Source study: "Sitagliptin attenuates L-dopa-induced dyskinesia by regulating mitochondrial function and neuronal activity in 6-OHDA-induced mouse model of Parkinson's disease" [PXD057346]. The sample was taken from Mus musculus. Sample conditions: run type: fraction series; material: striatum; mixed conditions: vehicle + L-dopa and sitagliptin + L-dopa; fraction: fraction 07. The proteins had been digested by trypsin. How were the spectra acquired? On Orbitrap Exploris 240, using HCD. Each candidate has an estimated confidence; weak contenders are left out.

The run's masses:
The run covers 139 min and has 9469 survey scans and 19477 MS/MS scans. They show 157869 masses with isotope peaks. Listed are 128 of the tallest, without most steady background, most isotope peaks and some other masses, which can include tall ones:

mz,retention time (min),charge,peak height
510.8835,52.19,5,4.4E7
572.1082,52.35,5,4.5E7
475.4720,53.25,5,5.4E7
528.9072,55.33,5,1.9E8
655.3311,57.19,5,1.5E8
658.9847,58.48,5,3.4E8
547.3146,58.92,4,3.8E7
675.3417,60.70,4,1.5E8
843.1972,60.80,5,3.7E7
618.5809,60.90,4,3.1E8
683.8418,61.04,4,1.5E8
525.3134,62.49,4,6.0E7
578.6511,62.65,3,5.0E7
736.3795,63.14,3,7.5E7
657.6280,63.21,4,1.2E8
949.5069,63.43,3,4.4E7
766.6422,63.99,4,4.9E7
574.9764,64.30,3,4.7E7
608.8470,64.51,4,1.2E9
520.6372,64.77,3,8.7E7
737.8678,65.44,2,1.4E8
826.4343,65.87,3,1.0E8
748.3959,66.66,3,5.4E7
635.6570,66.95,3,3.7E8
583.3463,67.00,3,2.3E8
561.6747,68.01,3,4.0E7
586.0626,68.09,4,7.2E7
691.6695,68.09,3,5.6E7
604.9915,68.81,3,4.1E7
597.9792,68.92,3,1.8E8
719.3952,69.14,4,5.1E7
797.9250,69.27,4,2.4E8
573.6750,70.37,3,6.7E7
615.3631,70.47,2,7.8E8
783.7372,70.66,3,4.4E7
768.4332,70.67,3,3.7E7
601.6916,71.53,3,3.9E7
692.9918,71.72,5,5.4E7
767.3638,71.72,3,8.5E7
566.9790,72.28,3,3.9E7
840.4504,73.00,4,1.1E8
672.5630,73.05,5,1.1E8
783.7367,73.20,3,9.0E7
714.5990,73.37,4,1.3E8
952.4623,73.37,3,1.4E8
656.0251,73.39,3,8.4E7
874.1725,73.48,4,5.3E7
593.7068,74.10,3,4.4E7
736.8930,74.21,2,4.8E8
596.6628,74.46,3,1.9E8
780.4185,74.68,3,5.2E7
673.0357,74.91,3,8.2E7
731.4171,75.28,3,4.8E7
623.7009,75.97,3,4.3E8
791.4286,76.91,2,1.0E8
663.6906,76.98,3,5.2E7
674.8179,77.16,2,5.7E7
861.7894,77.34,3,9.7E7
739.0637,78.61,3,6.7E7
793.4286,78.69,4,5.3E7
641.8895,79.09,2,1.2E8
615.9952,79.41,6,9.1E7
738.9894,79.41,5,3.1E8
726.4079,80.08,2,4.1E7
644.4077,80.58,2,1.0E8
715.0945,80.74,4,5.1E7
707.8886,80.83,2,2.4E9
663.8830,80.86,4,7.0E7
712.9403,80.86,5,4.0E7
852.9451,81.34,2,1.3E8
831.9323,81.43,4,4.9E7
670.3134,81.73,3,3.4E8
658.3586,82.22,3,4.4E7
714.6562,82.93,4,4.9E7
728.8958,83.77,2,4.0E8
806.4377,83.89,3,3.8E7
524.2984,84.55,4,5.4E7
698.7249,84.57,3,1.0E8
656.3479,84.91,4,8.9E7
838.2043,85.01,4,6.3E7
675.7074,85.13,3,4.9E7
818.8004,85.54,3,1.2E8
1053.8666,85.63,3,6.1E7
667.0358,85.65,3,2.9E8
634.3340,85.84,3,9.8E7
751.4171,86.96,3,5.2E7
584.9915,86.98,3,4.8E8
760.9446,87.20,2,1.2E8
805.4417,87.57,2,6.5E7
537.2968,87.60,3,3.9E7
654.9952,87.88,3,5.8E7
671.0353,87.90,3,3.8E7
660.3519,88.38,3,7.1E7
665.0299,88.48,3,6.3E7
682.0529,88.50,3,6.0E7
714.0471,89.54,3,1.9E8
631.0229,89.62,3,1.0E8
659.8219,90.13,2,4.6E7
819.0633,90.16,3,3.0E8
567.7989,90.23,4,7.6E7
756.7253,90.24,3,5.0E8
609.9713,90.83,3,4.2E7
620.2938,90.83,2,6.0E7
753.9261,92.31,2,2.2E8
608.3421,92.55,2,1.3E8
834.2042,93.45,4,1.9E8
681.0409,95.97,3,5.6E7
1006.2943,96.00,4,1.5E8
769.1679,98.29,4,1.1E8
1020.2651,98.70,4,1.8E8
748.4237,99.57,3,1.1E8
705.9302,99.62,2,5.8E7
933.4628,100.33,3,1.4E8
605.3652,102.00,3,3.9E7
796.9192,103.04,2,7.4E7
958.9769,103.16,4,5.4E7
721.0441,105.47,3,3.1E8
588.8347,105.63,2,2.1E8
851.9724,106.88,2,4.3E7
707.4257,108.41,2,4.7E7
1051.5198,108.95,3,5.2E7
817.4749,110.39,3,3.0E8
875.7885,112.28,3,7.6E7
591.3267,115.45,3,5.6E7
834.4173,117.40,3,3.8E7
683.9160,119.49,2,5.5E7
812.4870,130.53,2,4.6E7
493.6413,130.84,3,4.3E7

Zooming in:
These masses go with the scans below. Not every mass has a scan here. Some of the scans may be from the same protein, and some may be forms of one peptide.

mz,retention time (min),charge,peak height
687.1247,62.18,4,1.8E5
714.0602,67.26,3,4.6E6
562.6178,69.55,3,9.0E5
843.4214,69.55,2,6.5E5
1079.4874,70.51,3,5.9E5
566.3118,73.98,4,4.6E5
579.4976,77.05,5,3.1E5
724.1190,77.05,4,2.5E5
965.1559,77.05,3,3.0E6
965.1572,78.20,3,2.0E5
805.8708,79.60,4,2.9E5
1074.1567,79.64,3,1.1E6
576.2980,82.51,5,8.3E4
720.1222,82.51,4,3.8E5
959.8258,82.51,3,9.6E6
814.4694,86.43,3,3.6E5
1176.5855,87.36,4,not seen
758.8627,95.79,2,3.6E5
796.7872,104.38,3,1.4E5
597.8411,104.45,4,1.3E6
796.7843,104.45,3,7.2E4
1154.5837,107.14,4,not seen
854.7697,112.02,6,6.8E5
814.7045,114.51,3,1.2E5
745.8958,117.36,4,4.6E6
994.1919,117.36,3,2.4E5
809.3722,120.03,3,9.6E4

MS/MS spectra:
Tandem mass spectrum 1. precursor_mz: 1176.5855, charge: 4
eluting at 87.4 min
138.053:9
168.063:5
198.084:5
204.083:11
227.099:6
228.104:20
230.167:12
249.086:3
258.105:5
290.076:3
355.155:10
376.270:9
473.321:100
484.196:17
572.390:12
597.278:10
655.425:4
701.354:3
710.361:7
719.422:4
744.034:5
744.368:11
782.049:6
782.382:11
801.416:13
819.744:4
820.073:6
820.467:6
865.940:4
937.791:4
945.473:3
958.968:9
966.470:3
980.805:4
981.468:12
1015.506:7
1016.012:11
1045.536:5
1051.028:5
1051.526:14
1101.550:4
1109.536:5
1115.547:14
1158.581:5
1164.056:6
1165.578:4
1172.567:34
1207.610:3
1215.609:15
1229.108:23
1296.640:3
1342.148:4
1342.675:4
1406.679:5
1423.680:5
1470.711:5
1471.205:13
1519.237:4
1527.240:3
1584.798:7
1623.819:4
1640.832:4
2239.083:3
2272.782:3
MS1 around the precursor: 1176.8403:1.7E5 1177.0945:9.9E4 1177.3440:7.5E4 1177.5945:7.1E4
Marked peaks:
376.270: y1 +K[TMT6plex]
473.321: y2 +P
572.390: y3 +V
719.422: y4 +M[Oxidation]
820.467: y5 +T
1109.536: y7 +C[Carbamidomethyl]E
1423.680: y10 +QSV
801.416: b10^2
865.940: b11^2 +E
958.968: b13^2 +GE
1015.506: b14^2 +I
1051.028: b15^2 +A
1115.547: b16^2 +E
744.034: b16^3
1172.567: b17^2 +N
782.049: b17^3
1229.108: b18^2 +L
819.744: b18^3
1342.148: b20^2 +PE
1406.679: b21^2 +Q[Deamidated]
1471.205: b22^2 +E
1640.832: b25^2 +ILI
655.425: y4-CH4SO
1045.536: y7-CH4SO
1584.798: b10-NH3
1164.056: b17-NH3^2
1519.237: b23-NH3^2
227.099: int PE
249.086: int TM[Oxidation]
258.105: int GEA
290.076: int C[Carbamidomethyl]E
230.167: tag ion
744.368: b16^3 isotope
782.382: b17^3 isotope
820.073: b18^3 isotope
1016.012: b14^2 isotope
Peptide candidates:
  [TMT6plex]-EK[TMT6plex]EERGEAVDEGEIAENLPEQ[Deamidated]EILIQSVC[Carbamidomethyl]ETM[Oxidation]VPK[TMT6plex] [55%]
  [TMT6plex]-EK[TMT6plex]EERGEAVDEGEIAENLPEQEILIQSVC[Carbamidomethyl]ETM[Oxidation]VPK[TMT6plex] with an M+1 precursor [35%]
  [TMT6plex]-EK[TMT6plex]EERGEAVDEGEIAENLPEQEILIQ[Deamidated]SVC[Carbamidomethyl]ETM[Oxidation]VPK[TMT6plex] [5%]

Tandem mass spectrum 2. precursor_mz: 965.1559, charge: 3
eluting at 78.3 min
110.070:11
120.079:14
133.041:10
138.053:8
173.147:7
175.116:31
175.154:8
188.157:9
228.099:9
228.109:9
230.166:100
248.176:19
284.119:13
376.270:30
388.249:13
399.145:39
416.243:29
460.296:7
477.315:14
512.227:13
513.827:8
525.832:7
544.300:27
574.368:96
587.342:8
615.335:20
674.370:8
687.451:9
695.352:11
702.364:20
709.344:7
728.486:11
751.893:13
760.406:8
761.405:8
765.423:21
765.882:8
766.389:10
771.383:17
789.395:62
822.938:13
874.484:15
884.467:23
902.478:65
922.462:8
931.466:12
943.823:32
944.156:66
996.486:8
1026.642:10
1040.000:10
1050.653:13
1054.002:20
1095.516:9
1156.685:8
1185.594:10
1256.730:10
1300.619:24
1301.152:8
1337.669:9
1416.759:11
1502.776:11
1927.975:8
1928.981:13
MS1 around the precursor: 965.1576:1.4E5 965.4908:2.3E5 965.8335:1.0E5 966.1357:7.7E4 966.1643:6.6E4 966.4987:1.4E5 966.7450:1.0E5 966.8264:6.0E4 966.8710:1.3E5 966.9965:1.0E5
Marked peaks:
175.116: y1 +R
996.486: y15^2
416.243: b1 +[TMT6plex]-W
544.300: b2 +Q
615.335: b3 +A
702.364: b4 +S
789.395: b5 +S
902.478: b6 +L
1185.594: b9 +PAD
1300.619: b10 +D
728.486: y4-CH4SO
1026.642: y7-CH4SO
1256.730: y9-CH4SO
1416.759: y10-CH4SO
1927.975: y15-CH4SO
771.383: b5-H2O
884.467: b6-H2O
388.249: a1
587.342: a3
674.370: a4
761.405: a5
874.484: a6
943.823: p-CH4SO^3
284.119: int PAD
399.145: int PADD
512.227: int PADDL
133.041: immonium C(cam)
230.166: tag ion
944.156: p-CH4SO^3 isotope
1928.981: y15-CH4SO isotope
Peptide candidates:
  [TMT6plex]-WQASSLPADDLC[Carbamidomethyl]TENAIM[Oxidation]LK[TMT6plex]R [90%]

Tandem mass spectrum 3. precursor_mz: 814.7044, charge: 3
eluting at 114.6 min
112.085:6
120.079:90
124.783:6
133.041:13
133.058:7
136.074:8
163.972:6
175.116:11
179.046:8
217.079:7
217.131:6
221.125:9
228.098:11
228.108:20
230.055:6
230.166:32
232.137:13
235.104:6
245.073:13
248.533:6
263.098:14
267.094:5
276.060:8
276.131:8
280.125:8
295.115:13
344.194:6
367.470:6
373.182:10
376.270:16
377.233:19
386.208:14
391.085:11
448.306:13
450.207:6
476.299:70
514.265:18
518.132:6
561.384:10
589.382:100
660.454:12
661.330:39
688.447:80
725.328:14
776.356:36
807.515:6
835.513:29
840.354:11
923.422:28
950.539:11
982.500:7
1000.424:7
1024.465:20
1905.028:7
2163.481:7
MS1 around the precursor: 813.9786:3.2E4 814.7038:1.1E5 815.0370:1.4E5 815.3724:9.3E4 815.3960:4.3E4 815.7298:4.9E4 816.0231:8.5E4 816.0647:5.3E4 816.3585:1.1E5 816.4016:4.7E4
Marked peaks:
175.116: y1 +R
232.137: y2 +G
450.207: y4 +AM[Oxidation]
725.328: y6 +FQ
840.354: y7 +D
377.233: b1 +[TMT6plex]-F
476.299: b2 +V
589.382: b3 +L
688.447: b4 +V
835.513: b5 +F
950.539: b6 +N[Deamidated]
386.208: y4-CH4SO
514.265: y5-CH4SO
661.330: y6-CH4SO
776.356: y7-CH4SO
923.422: y8-CH4SO
1024.465: y9-CH4SO
448.306: a2
561.384: a3
660.454: a4
807.515: a5
217.079: int DE-CO
235.104: int FN[Deamidated]-CO
245.073: int DE
263.098: int FN[Deamidated]
276.060: int N[Deamidated]C[Carbamidomethyl]
276.131: int FQ
391.085: int N[Deamidated]C[Carbamidomethyl]D
112.085: immonium R-NH3
120.079: immonium F
133.041: immonium C(cam)
230.166: tag ion
Peptide candidates:
  [TMT6plex]-FVLVFN[Deamidated]C[Carbamidomethyl]DETFDFQAM[Oxidation]GR [90%]

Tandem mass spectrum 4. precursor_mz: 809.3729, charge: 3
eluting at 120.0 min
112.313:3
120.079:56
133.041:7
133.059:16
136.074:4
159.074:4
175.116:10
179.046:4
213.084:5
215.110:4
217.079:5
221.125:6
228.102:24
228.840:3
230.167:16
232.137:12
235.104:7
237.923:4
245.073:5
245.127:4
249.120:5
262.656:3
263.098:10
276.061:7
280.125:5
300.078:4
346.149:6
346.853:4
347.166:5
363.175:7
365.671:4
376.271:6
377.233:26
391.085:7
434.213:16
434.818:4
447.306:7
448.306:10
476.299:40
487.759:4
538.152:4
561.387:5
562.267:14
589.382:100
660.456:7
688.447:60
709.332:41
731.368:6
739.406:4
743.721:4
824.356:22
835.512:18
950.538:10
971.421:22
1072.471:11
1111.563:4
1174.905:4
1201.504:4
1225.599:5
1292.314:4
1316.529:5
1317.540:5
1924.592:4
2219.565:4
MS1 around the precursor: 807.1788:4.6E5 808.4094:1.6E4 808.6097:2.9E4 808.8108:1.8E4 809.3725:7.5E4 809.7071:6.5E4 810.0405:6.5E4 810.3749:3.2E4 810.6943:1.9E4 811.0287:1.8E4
Relative to scan 3, the neutral mass is about 15.99 Da lighter. The peaks in common include scan 3's b1, b2, b3, b4, b5, b6, y1 and y2. Moved by the same mass: that scan's y4 to 434.213, y6 to 709.332, y7 to 824.356.
Marked peaks:
175.116: y1 +R
232.137: y2 +G
363.175: y3 +M
434.213: y4 +A
562.267: y5 +Q
709.332: y6 +F
824.356: y7 +D
971.421: y8 +F
1072.471: y9 +T
1201.504: y10 +E
1316.529: y11 +D
377.233: b1 +[TMT6plex]-F
476.299: b2 +V
589.382: b3 +L
688.447: b4 +V
835.512: b5 +F
950.538: b6 +N[Deamidated]
1225.599: b8 +C[Carbamidomethyl]D
215.110: y2-NH3
346.149: y3-NH3
448.306: a2
561.387: a3
660.456: a4
217.079: int DE-CO
221.125: int TF-CO
235.104: int FN[Deamidated]-CO
245.073: int DE
249.120: int TF
263.098: int FN[Deamidated]
276.061: int N[Deamidated]C[Carbamidomethyl]
347.166: int FQA
391.085: int N[Deamidated]C[Carbamidomethyl]D
538.152: int FN[Deamidated]C[Carbamidomethyl]D
120.079: immonium F
133.041: immonium C(cam)
230.167: tag ion
1317.540: y11 isotope
Peptide candidates:
  [TMT6plex]-FVLVFN[Deamidated]C[Carbamidomethyl]DETFDFQAMGR [90%]

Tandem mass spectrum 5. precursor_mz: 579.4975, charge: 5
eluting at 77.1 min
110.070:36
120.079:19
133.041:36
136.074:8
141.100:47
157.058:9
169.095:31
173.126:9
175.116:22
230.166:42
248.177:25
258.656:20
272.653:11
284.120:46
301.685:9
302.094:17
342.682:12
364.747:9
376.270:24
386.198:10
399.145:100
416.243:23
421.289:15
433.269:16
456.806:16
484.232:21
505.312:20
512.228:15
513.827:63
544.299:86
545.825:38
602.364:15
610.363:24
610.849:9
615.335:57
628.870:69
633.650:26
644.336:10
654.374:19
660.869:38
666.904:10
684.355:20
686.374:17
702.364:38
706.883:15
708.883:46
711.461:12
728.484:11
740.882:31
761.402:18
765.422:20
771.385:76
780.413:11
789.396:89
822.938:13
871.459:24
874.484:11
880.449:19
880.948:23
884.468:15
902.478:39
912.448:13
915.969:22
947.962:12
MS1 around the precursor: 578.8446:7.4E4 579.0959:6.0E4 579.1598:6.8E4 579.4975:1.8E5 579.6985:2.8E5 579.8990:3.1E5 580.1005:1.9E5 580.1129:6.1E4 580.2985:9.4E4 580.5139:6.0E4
Same neutral mass as scan 2, at another charge. Shared peaks include that scan's b1, b2, b3, b4, b5, b6 and y1.
Marked peaks:
175.116: y1 +R
545.825: y7^2
660.869: y9^2 +TE
740.882: y10^2 +C[Carbamidomethyl]
912.448: y13^2 +DDL
947.962: y14^2 +A
416.243: b1 +[TMT6plex]-W
544.299: b2 +Q
615.335: b3 +A
702.364: b4 +S
789.396: b5 +S
902.478: b6 +L
728.484: y4-CH4SO
513.827: y7-CH4SO^2
628.870: y9-CH4SO^2
708.883: y10-CH4SO^2
880.449: y13-CH4SO^2
915.969: y14-CH4SO^2
684.355: b4-H2O
771.385: b5-H2O
884.468: b6-H2O
761.402: a5
874.484: a6
284.120: int PAD
302.094: int ADD
399.145: int PADD
512.228: int PADDL
133.041: immonium C(cam)
230.166: tag ion
880.948: y13-CH4SO^2 isotope
Peptide candidates:
  [TMT6plex]-WQASSLPADDLC[Carbamidomethyl]TENAIM[Oxidation]LK[TMT6plex]R [99%]

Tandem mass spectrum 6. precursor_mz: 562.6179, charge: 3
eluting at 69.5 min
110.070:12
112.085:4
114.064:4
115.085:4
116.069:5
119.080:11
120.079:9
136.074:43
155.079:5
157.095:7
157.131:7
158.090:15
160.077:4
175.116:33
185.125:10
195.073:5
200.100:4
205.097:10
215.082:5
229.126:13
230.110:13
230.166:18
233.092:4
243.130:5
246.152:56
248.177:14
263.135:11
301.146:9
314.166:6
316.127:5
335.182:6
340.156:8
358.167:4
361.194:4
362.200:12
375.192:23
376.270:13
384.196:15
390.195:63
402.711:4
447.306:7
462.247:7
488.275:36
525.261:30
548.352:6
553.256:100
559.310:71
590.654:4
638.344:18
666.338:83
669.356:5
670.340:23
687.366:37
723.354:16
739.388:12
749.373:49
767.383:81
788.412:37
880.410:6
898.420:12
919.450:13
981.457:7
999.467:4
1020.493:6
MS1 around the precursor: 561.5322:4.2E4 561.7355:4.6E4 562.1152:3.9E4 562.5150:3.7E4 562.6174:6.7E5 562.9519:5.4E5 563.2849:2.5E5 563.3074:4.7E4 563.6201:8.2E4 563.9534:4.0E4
Marked peaks:
175.116: y1 +R
246.152: y2 +A
375.192: y3 +E
488.275: y4 +L
559.310: y5 +A
687.366: y6 +Q
788.412: y7 +T
919.450: y8 +M
1020.493: y9 +T
390.195: b1 +[TMT6plex]-C[Carbamidomethyl]
553.256: b2 +Y
666.338: b3 +L
767.383: b4 +T
898.420: b5 +M
999.467: b6 +T
158.090: y1-NH3
229.126: y2-NH3
358.167: y3-NH3
669.356: y6-H2O
670.340: y6-NH3
335.182: y6-H2O^2
749.373: b4-H2O
880.410: b5-H2O
981.457: b6-H2O
362.200: a1
525.261: a2
638.344: a3
739.388: a4
157.131: int AL-CO
185.125: int AL
200.100: int QA
205.097: int TM-CO
215.082: int TM-H2O
230.110: int TQ
233.092: int TM
243.130: int LE
301.146: int TQA
314.166: int ALE
112.085: immonium R-NH3
136.074: immonium Y
230.166: tag ion
Peptide candidates:
  [TMT6plex]-C[Carbamidomethyl]YLTMTQALEAR [99%]

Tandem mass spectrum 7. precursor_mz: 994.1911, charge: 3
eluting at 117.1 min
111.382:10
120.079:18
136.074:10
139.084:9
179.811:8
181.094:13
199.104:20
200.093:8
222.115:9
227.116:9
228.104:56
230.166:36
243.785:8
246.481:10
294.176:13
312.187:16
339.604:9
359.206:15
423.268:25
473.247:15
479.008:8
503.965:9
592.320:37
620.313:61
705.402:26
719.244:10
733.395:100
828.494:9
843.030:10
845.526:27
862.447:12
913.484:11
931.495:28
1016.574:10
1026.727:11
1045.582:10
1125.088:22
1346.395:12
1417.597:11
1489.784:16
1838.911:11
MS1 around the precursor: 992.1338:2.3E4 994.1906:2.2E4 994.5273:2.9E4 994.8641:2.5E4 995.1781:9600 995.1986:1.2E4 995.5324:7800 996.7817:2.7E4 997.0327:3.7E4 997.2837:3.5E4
Marked peaks:
845.526: y5
423.268: y5^2
1489.784: y11
862.447: y13^2 +FS
359.206: b1 +[TMT6plex]-E
473.247: b2 +N
620.313: b3 +F
733.395: b4 +I
931.495: b6 +PT
828.494: y5-NH3
913.484: b6-H2O
592.320: a3
705.402: a4
181.094: int PT-H2O
199.104: int PT
294.176: int IPT-H2O
312.187: int IPT
120.079: immonium F
230.166: tag ion
Peptide candidates:
  [TMT6plex]-ENFIPTIVNFSAEEISDAIREK[TMT6plex] [90%]

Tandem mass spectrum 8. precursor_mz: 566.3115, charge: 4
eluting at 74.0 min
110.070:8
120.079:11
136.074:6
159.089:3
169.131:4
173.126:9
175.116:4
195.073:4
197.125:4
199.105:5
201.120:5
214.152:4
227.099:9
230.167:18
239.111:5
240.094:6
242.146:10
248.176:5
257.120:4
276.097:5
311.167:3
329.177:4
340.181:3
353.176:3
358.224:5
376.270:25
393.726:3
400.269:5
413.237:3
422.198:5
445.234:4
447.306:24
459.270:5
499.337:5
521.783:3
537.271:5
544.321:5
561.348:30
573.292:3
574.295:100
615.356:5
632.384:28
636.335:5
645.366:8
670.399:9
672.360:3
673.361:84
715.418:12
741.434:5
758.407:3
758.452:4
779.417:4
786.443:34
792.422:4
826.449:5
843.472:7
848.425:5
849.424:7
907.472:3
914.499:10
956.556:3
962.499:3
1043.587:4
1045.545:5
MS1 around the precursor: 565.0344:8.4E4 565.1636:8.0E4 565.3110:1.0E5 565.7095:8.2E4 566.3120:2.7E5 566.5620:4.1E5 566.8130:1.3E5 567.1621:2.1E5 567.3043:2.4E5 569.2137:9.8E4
Marked peaks:
376.270: y1 +K[TMT6plex]
447.306: y2 +A
561.348: y3 +N
632.384: y4 +A
779.417: y5 +M[Oxidation]
907.472: y6 +Q
358.224: b1 +[TMT6plex]-Q
459.270: b2 +T
574.295: b3 +D
673.361: b4 +V
786.443: b5 +L
914.499: b6 +Q
544.321: y3-NH3
615.356: y4-NH3
715.418: y5-CH4SO
843.472: y6-CH4SO
956.556: y7-CH4SO
1043.587: y8-CH4SO
645.366: a4
758.452: a5
173.126: int LS-CO
201.120: int LS
214.152: int LQ-CO
242.146: int LQ
257.120: int QQ
276.097: int QM[Oxidation]
311.167: int QLS-H2O
329.177: int QLS
230.167: tag ion
Peptide candidates:
  [TMT6plex]-QTDVLQQLSIQM[Oxidation]ANAK[TMT6plex] [99%]

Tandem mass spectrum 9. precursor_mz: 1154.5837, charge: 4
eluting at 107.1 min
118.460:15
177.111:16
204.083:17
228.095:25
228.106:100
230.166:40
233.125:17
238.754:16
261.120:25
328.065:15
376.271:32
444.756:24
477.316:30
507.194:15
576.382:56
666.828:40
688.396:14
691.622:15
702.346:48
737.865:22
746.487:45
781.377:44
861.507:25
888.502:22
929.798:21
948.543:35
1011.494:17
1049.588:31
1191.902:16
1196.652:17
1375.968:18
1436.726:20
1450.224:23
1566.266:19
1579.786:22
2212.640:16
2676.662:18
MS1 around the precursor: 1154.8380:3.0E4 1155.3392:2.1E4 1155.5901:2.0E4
Marked peaks:
376.271: y1 +K[TMT6plex]
477.316: y2 +T
576.382: y3 +V
746.487: y5 +GL
861.507: y6 +N[Deamidated]
948.543: y7 +S
1049.588: y8 +T
1196.652: y9 +F
888.502: b4
444.756: b4^2
666.828: b8^2
702.346: b9^2 +A
737.865: b10^2 +A
781.377: b11^2 +S
1450.224: b23^2
1579.786: b25^2 +MQ
233.125: int PY-CO
261.120: int PY
230.166: tag ion
Peptide candidates:
  [TMT6plex]-GK[TMT6plex]EDEGEEAASPMLQIQRDAATIMQPYFTSN[Deamidated]GLVTK[TMT6plex] with an M+1 precursor [90%]

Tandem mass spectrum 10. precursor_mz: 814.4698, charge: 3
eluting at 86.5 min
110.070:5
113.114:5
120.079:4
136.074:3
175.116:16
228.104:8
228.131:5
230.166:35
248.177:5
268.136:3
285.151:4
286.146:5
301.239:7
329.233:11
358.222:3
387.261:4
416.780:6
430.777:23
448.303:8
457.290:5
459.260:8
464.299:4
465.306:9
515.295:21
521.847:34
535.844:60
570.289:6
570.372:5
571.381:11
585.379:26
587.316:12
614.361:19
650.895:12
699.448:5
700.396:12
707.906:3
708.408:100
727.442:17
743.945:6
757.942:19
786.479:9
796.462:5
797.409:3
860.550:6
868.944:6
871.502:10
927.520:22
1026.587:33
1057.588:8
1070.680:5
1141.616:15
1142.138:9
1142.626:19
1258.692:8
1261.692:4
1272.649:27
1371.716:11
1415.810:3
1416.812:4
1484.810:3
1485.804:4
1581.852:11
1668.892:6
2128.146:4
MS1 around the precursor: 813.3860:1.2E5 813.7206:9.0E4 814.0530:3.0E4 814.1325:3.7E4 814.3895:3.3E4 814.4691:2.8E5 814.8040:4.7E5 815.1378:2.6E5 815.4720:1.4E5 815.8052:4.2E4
Marked peaks:
175.116: y1 +R
459.260: y4 +GVQ
587.316: y5 +Q
700.396: y6 +I
927.520: y8 +LN
1026.587: y9 +V
1141.616: y10 +D
1272.649: y11 +M
1371.716: y12 +V
1484.810: y13 +L
1581.852: y14 +P
1668.892: y15 +S
329.233: b1 +[TMT6plex]-V
387.261: b3^2 +SK[TMT6plex]
860.550: b4 +S
430.777: b4^2
1070.680: b6 +PL
535.844: b6^2
585.379: b7^2 +V
650.895: b8^2 +M
1415.810: b9 +D
708.408: b9^2
757.942: b10^2 +V
871.502: b12^2 +LN
286.146: y2-NH3
570.289: y5-NH3
797.409: y7-NH3
301.239: a1
228.131: int LN
285.151: int QGV
230.166: tag ion
1142.626: y10 isotope
1416.812: b9 isotope
1485.804: y13 isotope
Peptide candidates:
  [TMT6plex]-VSK[TMT6plex]SPLVMDVLNIQGVQR [99%]

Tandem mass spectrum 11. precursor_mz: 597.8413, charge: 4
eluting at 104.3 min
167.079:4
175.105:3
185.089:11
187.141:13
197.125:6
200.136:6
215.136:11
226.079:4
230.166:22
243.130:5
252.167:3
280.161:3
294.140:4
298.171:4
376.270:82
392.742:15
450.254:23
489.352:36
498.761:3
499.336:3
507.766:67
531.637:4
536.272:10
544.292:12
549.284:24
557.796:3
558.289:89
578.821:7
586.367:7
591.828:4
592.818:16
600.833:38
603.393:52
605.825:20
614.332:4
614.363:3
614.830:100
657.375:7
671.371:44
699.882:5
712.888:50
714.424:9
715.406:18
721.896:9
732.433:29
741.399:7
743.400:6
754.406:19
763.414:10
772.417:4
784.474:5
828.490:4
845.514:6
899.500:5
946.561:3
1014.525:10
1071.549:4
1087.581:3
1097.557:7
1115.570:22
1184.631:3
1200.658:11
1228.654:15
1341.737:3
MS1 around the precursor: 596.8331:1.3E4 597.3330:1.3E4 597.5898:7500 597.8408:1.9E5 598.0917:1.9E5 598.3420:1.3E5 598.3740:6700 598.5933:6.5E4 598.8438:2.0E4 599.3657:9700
Marked peaks:
376.270: y1 +K[TMT6plex]
489.352: y2 +L
603.393: y3 +N
732.433: y4 +E
845.514: y5 +L
946.561: y6 +T
784.474: b5
392.742: b5^2
899.500: b6 +D
450.254: b6^2
1014.525: b7 +D
507.766: b7^2
1115.570: b8 +T
558.289: b8^2
1228.654: b9 +I
614.830: b9^2
1341.737: b10 +I
671.371: b10^2
721.896: b11^2 +T
772.417: b12^2 +T
586.367: y3-NH3
714.424: y4-H2O
715.406: y4-NH3
828.490: y5-NH3
498.761: b7-H2O^2
1097.557: b8-H2O
549.284: b8-H2O^2
605.825: b9-H2O^2
712.888: b11-H2O^2
763.414: b12-H2O^2
1087.581: a8
1200.658: a9
187.141: int TI-CO
197.125: int TI-H2O
215.136: int TI
243.130: int LE
230.166: tag ion
Peptide candidates:
  [TMT6plex]-GRILDDDTIITTLENLK[TMT6plex] [99%]

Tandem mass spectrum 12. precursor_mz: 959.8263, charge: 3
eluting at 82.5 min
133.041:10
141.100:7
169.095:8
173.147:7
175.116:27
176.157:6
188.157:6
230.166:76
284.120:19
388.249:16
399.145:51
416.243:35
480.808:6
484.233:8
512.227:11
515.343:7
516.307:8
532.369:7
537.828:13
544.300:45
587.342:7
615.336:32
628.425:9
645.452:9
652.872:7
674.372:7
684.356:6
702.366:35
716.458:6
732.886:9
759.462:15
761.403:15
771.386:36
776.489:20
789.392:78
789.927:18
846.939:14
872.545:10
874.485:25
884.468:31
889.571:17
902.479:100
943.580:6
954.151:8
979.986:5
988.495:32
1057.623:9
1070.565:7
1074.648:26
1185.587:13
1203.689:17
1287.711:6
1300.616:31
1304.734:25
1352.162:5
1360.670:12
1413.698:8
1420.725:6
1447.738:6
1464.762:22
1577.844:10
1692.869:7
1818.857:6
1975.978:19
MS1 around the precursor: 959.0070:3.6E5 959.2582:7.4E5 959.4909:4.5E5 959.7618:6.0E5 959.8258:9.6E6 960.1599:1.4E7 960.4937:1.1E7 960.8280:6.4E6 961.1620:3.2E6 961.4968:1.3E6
Relative to scan 2, the neutral mass is about 15.99 Da lighter. Recurring here: scan 2's b2, b3, b4, b5, b6, b9, b10 and y1. Shifted by that mass, divided by the ion's charge: that scan's y15^2 to 988.495.
Marked peaks:
175.116: y1 +R
532.369: y2 +K[TMT6plex]
645.452: y3 +L
776.489: y4 +M
889.571: y5 +I
480.808: y6^2 +A
1074.648: y7 +N
537.828: y7^2
1203.689: y8 +E
1304.734: y9 +T
652.872: y9^2
1464.762: y10 +C[Carbamidomethyl]
732.886: y10^2
1577.844: y11 +L
1692.869: y12 +D
846.939: y12^2
1975.978: y15 +PAD
988.495: y15^2
416.243: b1 +[TMT6plex]-W
544.300: b2 +Q
615.336: b3 +A
702.366: b4 +S
789.392: b5 +S
902.479: b6 +L
1070.565: b8 +PA
1185.587: b9 +D
1300.616: b10 +D
1413.698: b11 +L
515.343: y2-NH3
628.425: y3-NH3
759.462: y4-NH3
872.545: y5-NH3
943.580: y6-NH3
1057.623: y7-NH3
1287.711: y9-NH3
1447.738: y10-NH3
979.986: y15-NH3^2
684.356: b4-H2O
771.386: b5-H2O
884.468: b6-H2O
388.249: a1
516.307: a2
587.342: a3
674.372: a4
761.403: a5
874.485: a6
954.151: p-NH3^3
141.100: int PA-CO
169.095: int PA
284.120: int PAD
399.145: int PADD
512.227: int PADDL
133.041: immonium C(cam)
230.166: tag ion
Peptide candidates:
  [TMT6plex]-WQASSLPADDLC[Carbamidomethyl]TENAIMLK[TMT6plex]R [99%]

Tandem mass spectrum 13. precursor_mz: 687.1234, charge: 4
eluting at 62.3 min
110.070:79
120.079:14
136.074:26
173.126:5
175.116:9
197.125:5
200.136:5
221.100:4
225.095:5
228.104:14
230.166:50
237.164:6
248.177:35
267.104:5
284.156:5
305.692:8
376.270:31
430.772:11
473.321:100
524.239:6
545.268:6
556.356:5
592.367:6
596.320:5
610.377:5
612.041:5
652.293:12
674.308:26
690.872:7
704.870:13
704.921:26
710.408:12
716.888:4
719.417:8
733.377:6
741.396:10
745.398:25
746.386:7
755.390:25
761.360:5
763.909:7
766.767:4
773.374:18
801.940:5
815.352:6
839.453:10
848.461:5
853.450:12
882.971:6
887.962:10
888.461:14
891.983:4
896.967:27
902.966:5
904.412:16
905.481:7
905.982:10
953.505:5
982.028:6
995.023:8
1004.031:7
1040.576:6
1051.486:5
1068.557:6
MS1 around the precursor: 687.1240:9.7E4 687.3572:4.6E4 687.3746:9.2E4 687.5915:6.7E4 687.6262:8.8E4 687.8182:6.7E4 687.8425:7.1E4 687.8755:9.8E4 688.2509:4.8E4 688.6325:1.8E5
Marked peaks:
376.270: y1 +K[TMT6plex]
473.321: y2 +P
237.164: y2^2
610.377: y3 +H
305.692: y3^2
1040.576: y7
545.268: b3 +[TMT6plex]-EGE
674.308: b4 +E
773.374: b5 +V
904.412: b6 +M
1051.486: b7 +F
704.870: b8^2 +K[TMT6plex]
755.390: b9^2 +T
853.450: b11^2 +PV
896.967: b12^2 +S
953.505: b13^2 +I
1004.031: b14^2 +T
1068.557: b15^2 +E
592.367: y3-H2O
746.386: b9-H2O^2
887.962: b12-H2O^2
888.461: b12-NH3^2
995.023: b14-H2O^2
197.125: int PV
267.104: int EH
284.156: int PVS
556.356: int K[TMT6plex]TP
110.070: immonium H
120.079: immonium F
230.166: tag ion
Peptide candidates:
  [TMT6plex]-EGEEVMFK[TMT6plex]TPVSITEHPK[TMT6plex] [99%]

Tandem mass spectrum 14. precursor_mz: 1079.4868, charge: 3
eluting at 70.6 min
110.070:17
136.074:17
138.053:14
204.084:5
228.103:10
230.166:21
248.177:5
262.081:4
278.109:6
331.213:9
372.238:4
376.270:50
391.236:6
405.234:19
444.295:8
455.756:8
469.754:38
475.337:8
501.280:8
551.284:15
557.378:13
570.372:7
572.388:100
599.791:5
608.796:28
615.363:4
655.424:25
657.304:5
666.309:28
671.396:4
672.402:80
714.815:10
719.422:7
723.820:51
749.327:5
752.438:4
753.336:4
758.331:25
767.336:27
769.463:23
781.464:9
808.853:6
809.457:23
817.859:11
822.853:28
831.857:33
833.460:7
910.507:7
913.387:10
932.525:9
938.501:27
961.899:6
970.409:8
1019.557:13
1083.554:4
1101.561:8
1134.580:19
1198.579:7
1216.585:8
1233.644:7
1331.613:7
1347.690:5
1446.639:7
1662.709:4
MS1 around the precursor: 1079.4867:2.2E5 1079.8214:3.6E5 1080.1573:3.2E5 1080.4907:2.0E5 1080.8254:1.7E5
Marked peaks:
376.270: y1 +K[TMT6plex]
475.337: y2 +V
572.388: y3 +P
719.422: y4 +M[Oxidation]
833.460: y5 +N
1083.554: y7 +SY
1198.579: y8 +D
599.791: y8^2
331.213: b1 +[TMT6plex]-T
444.295: b2 +L
557.378: b3 +L
672.402: b4 +D
809.457: b5 +H
405.234: b5^2
938.501: b6 +E
469.754: b6^2
1101.561: b7 +Y
551.284: b7^2
1216.585: b8 +D
608.796: b8^2
1331.613: b9 +D
666.309: b9^2
1446.639: b10 +D
723.820: b10^2
767.336: b11^2 +S
1662.709: b12 +E
831.857: b12^2
913.387: b13^2 +Y
970.409: b14^2 +N
655.424: y4-CH4SO
769.463: y5-CH4SO
932.525: y6-CH4SO
1019.557: y7-CH4SO
1134.580: y8-CH4SO
1233.644: y9-CH4SO
1347.690: y10-CH4SO
657.304: b9-H2O^2
714.815: b10-H2O^2
758.331: b11-H2O^2
822.853: b12-H2O^2
961.899: b14-NH3^2
781.464: a5
910.507: a6
262.081: int NM[Oxidation]
278.109: int YN
110.070: immonium H
136.074: immonium Y
230.166: tag ion
Peptide candidates:
  [TMT6plex]-TLLDHEYDDDSEYNVDSYNM[Oxidation]PVK[TMT6plex] [99%]

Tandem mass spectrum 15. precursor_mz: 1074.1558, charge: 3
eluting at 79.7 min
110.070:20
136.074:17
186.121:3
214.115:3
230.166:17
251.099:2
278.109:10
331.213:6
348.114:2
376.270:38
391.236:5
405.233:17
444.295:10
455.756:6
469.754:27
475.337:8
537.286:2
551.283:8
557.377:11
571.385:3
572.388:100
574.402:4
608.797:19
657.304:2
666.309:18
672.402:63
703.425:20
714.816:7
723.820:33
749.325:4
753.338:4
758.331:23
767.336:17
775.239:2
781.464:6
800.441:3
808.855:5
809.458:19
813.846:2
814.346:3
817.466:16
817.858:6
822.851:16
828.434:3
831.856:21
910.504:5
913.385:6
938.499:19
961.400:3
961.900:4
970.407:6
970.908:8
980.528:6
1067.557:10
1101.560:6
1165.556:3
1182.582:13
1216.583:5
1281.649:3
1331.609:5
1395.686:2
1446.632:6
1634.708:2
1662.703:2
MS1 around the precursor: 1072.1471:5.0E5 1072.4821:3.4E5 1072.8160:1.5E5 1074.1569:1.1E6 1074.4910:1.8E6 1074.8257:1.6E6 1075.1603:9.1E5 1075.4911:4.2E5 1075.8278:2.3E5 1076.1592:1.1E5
Compared with scan 14, the neutral mass is about 15.99 Da lighter. Shared peaks include scan 14's b11^2, b12, b12^2, b13^2, b14^2, y1, y2 and y3. Shifted by that mass: scan 14's y4 to 703.425, y5 to 817.466, y7 to 1067.557, y8 to 1182.582.
Marked peaks:
376.270: y1 +K[TMT6plex]
475.337: y2 +V
572.388: y3 +P
703.425: y4 +M
817.466: y5 +N
980.528: y6 +Y
1067.557: y7 +S
1182.582: y8 +D
1281.649: y9 +V
1395.686: y10 +N
331.213: b1 +[TMT6plex]-T
444.295: b2 +L
557.377: b3 +L
672.402: b4 +D
809.458: b5 +H
405.233: b5^2
938.499: b6 +E
469.754: b6^2
1101.560: b7 +Y
551.283: b7^2
1216.583: b8 +D
608.797: b8^2
1331.609: b9 +D
666.309: b9^2
1446.632: b10 +D
723.820: b10^2
767.336: b11^2 +S
1662.703: b12 +E
831.856: b12^2
913.385: b13^2 +Y
970.407: b14^2 +N
800.441: y5-NH3
1165.556: y8-NH3
657.304: b9-H2O^2
714.816: b10-H2O^2
758.331: b11-H2O^2
822.851: b12-H2O^2
961.400: b14-H2O^2
961.900: b14-NH3^2
781.464: a5
910.504: a6
1634.708: a12
186.121: int NV-CO
214.115: int NV
251.099: int SY
278.109: int YN
110.070: immonium H
136.074: immonium Y
230.166: tag ion
970.908: b14^2 isotope
Peptide candidates:
  [TMT6plex]-TLLDHEYDDDSEYNVDSYNMPVK[TMT6plex] [99%]

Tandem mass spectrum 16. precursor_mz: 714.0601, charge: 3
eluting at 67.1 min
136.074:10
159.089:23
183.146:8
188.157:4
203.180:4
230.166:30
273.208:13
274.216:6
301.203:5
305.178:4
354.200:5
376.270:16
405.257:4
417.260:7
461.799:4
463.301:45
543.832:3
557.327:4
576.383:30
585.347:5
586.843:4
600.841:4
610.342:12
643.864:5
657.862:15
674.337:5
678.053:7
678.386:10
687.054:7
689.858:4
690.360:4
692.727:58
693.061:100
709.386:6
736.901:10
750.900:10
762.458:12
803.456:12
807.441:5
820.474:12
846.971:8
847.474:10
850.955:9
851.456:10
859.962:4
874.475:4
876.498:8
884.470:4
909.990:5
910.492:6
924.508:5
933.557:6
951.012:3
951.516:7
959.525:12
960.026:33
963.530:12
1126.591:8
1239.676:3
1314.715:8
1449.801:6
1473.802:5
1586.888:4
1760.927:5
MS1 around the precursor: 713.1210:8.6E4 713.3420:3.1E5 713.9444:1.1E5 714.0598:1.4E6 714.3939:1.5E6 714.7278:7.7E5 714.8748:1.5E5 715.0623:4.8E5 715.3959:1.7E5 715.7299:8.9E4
Marked peaks:
376.270: y1 +K[TMT6plex]
463.301: y2 +S
576.383: y3 +L
762.458: y4 +W
876.498: y5 +N
963.530: y6 +S
1126.591: y7 +Y
1239.676: y8 +L
1449.801: y10 +PI
803.456: y11^2 +R
846.971: y12^2 +S
301.203: b1 +[TMT6plex]-A
689.858: b10^2
674.337: b4-NH3
884.470: b6-NH3
1314.715: b10-CH4SO
273.208: a1
692.727: p-CH4SO^3
136.074: immonium Y
159.089: immonium W
230.166: tag ion
690.360: b10^2 isotope
693.061: p-CH4SO^3 isotope
847.474: y12^2 isotope
Peptide candidates:
  [TMT6plex]-AM[Oxidation]SRPILYSNWLSK[TMT6plex] [99%]

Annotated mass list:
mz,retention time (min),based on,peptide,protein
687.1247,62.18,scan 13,[TMT6plex]-EGEEVMFK[TMT6plex]TPVSITEHPK[TMT6plex],Dync1h1
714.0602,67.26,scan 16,[TMT6plex]-AM[Oxidation]SRPILYSNWLSK[TMT6plex],Dync1h1
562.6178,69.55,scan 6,[TMT6plex]-C[Carbamidomethyl]YLTMTQALEAR,Dync1h1
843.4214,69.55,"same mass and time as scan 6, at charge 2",[TMT6plex]-C[Carbamidomethyl]YLTMTQALEAR,Dync1h1
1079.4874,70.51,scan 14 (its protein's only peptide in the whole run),[TMT6plex]-TLLDHEYDDDSEYNVDSYNM[Oxidation]PVK[TMT6plex],Clvs2 (rests on one peptide)
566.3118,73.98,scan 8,[TMT6plex]-QTDVLQQLSIQM[Oxidation]ANAK[TMT6plex],Dync1h1
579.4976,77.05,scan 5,[TMT6plex]-WQASSLPADDLC[Carbamidomethyl]TENAIM[Oxidation]LK[TMT6plex]R,Dync1h1
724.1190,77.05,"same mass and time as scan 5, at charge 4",[TMT6plex]-WQASSLPADDLC[Carbamidomethyl]TENAIM[Oxidation]LK[TMT6plex]R,Dync1h1
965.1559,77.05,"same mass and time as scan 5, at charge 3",[TMT6plex]-WQASSLPADDLC[Carbamidomethyl]TENAIM[Oxidation]LK[TMT6plex]R,Dync1h1
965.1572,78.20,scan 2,[TMT6plex]-WQASSLPADDLC[Carbamidomethyl]TENAIM[Oxidation]LK[TMT6plex]R,Dync1h1
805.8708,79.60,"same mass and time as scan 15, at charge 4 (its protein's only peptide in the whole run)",[TMT6plex]-TLLDHEYDDDSEYNVDSYNMPVK[TMT6plex],Clvs2 (rests on one peptide)
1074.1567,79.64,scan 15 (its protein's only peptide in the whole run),[TMT6plex]-TLLDHEYDDDSEYNVDSYNMPVK[TMT6plex],Clvs2 (rests on one peptide)
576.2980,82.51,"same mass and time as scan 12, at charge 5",[TMT6plex]-WQASSLPADDLC[Carbamidomethyl]TENAIMLK[TMT6plex]R,Dync1h1
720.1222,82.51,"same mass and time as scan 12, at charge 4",[TMT6plex]-WQASSLPADDLC[Carbamidomethyl]TENAIMLK[TMT6plex]R,Dync1h1
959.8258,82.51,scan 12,[TMT6plex]-WQASSLPADDLC[Carbamidomethyl]TENAIMLK[TMT6plex]R,Dync1h1
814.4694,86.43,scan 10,[TMT6plex]-VSK[TMT6plex]SPLVMDVLNIQGVQR,Dync1h1
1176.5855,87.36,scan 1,[TMT6plex]-EK[TMT6plex]EERGEAVDEGEIAENLPEQ[Deamidated]EILIQSVC[Carbamidomethyl]ETM[Oxidation]VPK[TMT6plex] (modification uncertain),Dync1h1
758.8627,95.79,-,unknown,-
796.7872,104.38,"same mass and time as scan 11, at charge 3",[TMT6plex]-GRILDDDTIITTLENLK[TMT6plex],Dync1h1
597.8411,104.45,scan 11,[TMT6plex]-GRILDDDTIITTLENLK[TMT6plex],Dync1h1
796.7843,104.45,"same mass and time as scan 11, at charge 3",[TMT6plex]-GRILDDDTIITTLENLK[TMT6plex],Dync1h1
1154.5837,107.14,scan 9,[TMT6plex]-GK[TMT6plex]EDEGEEAASPMLQIQRDAATIMQPYFTSN[Deamidated]GLVTK[TMT6plex] with an M+1 precursor,Dync1h1
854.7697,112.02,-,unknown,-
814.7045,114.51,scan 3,[TMT6plex]-FVLVFN[Deamidated]C[Carbamidomethyl]DETFDFQAM[Oxidation]GR,Dync1h1
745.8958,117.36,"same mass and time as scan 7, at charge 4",[TMT6plex]-ENFIPTIVNFSAEEISDAIREK[TMT6plex],Dync1h1
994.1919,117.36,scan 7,[TMT6plex]-ENFIPTIVNFSAEEISDAIREK[TMT6plex],Dync1h1
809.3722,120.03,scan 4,[TMT6plex]-FVLVFN[Deamidated]C[Carbamidomethyl]DETFDFQAMGR,Dync1h1

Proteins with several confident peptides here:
- Scans 1, 2, 3, 4, 5, 6, 7, 8, 9, 10, 11, 12, 13 and 16: 11 peptides of Cytoplasmic dynein 1 heavy chain 1 (Dync1h1, Q9JHU4). These scans cover residues 1580-1597, 1678-1695, 1848-1863, 1886-1897, 1924-1941, 2112-2146, 2398-2433, 2864-2877, 3343-3364, 3560-3580 and 3756-3772 of its 4644 residues.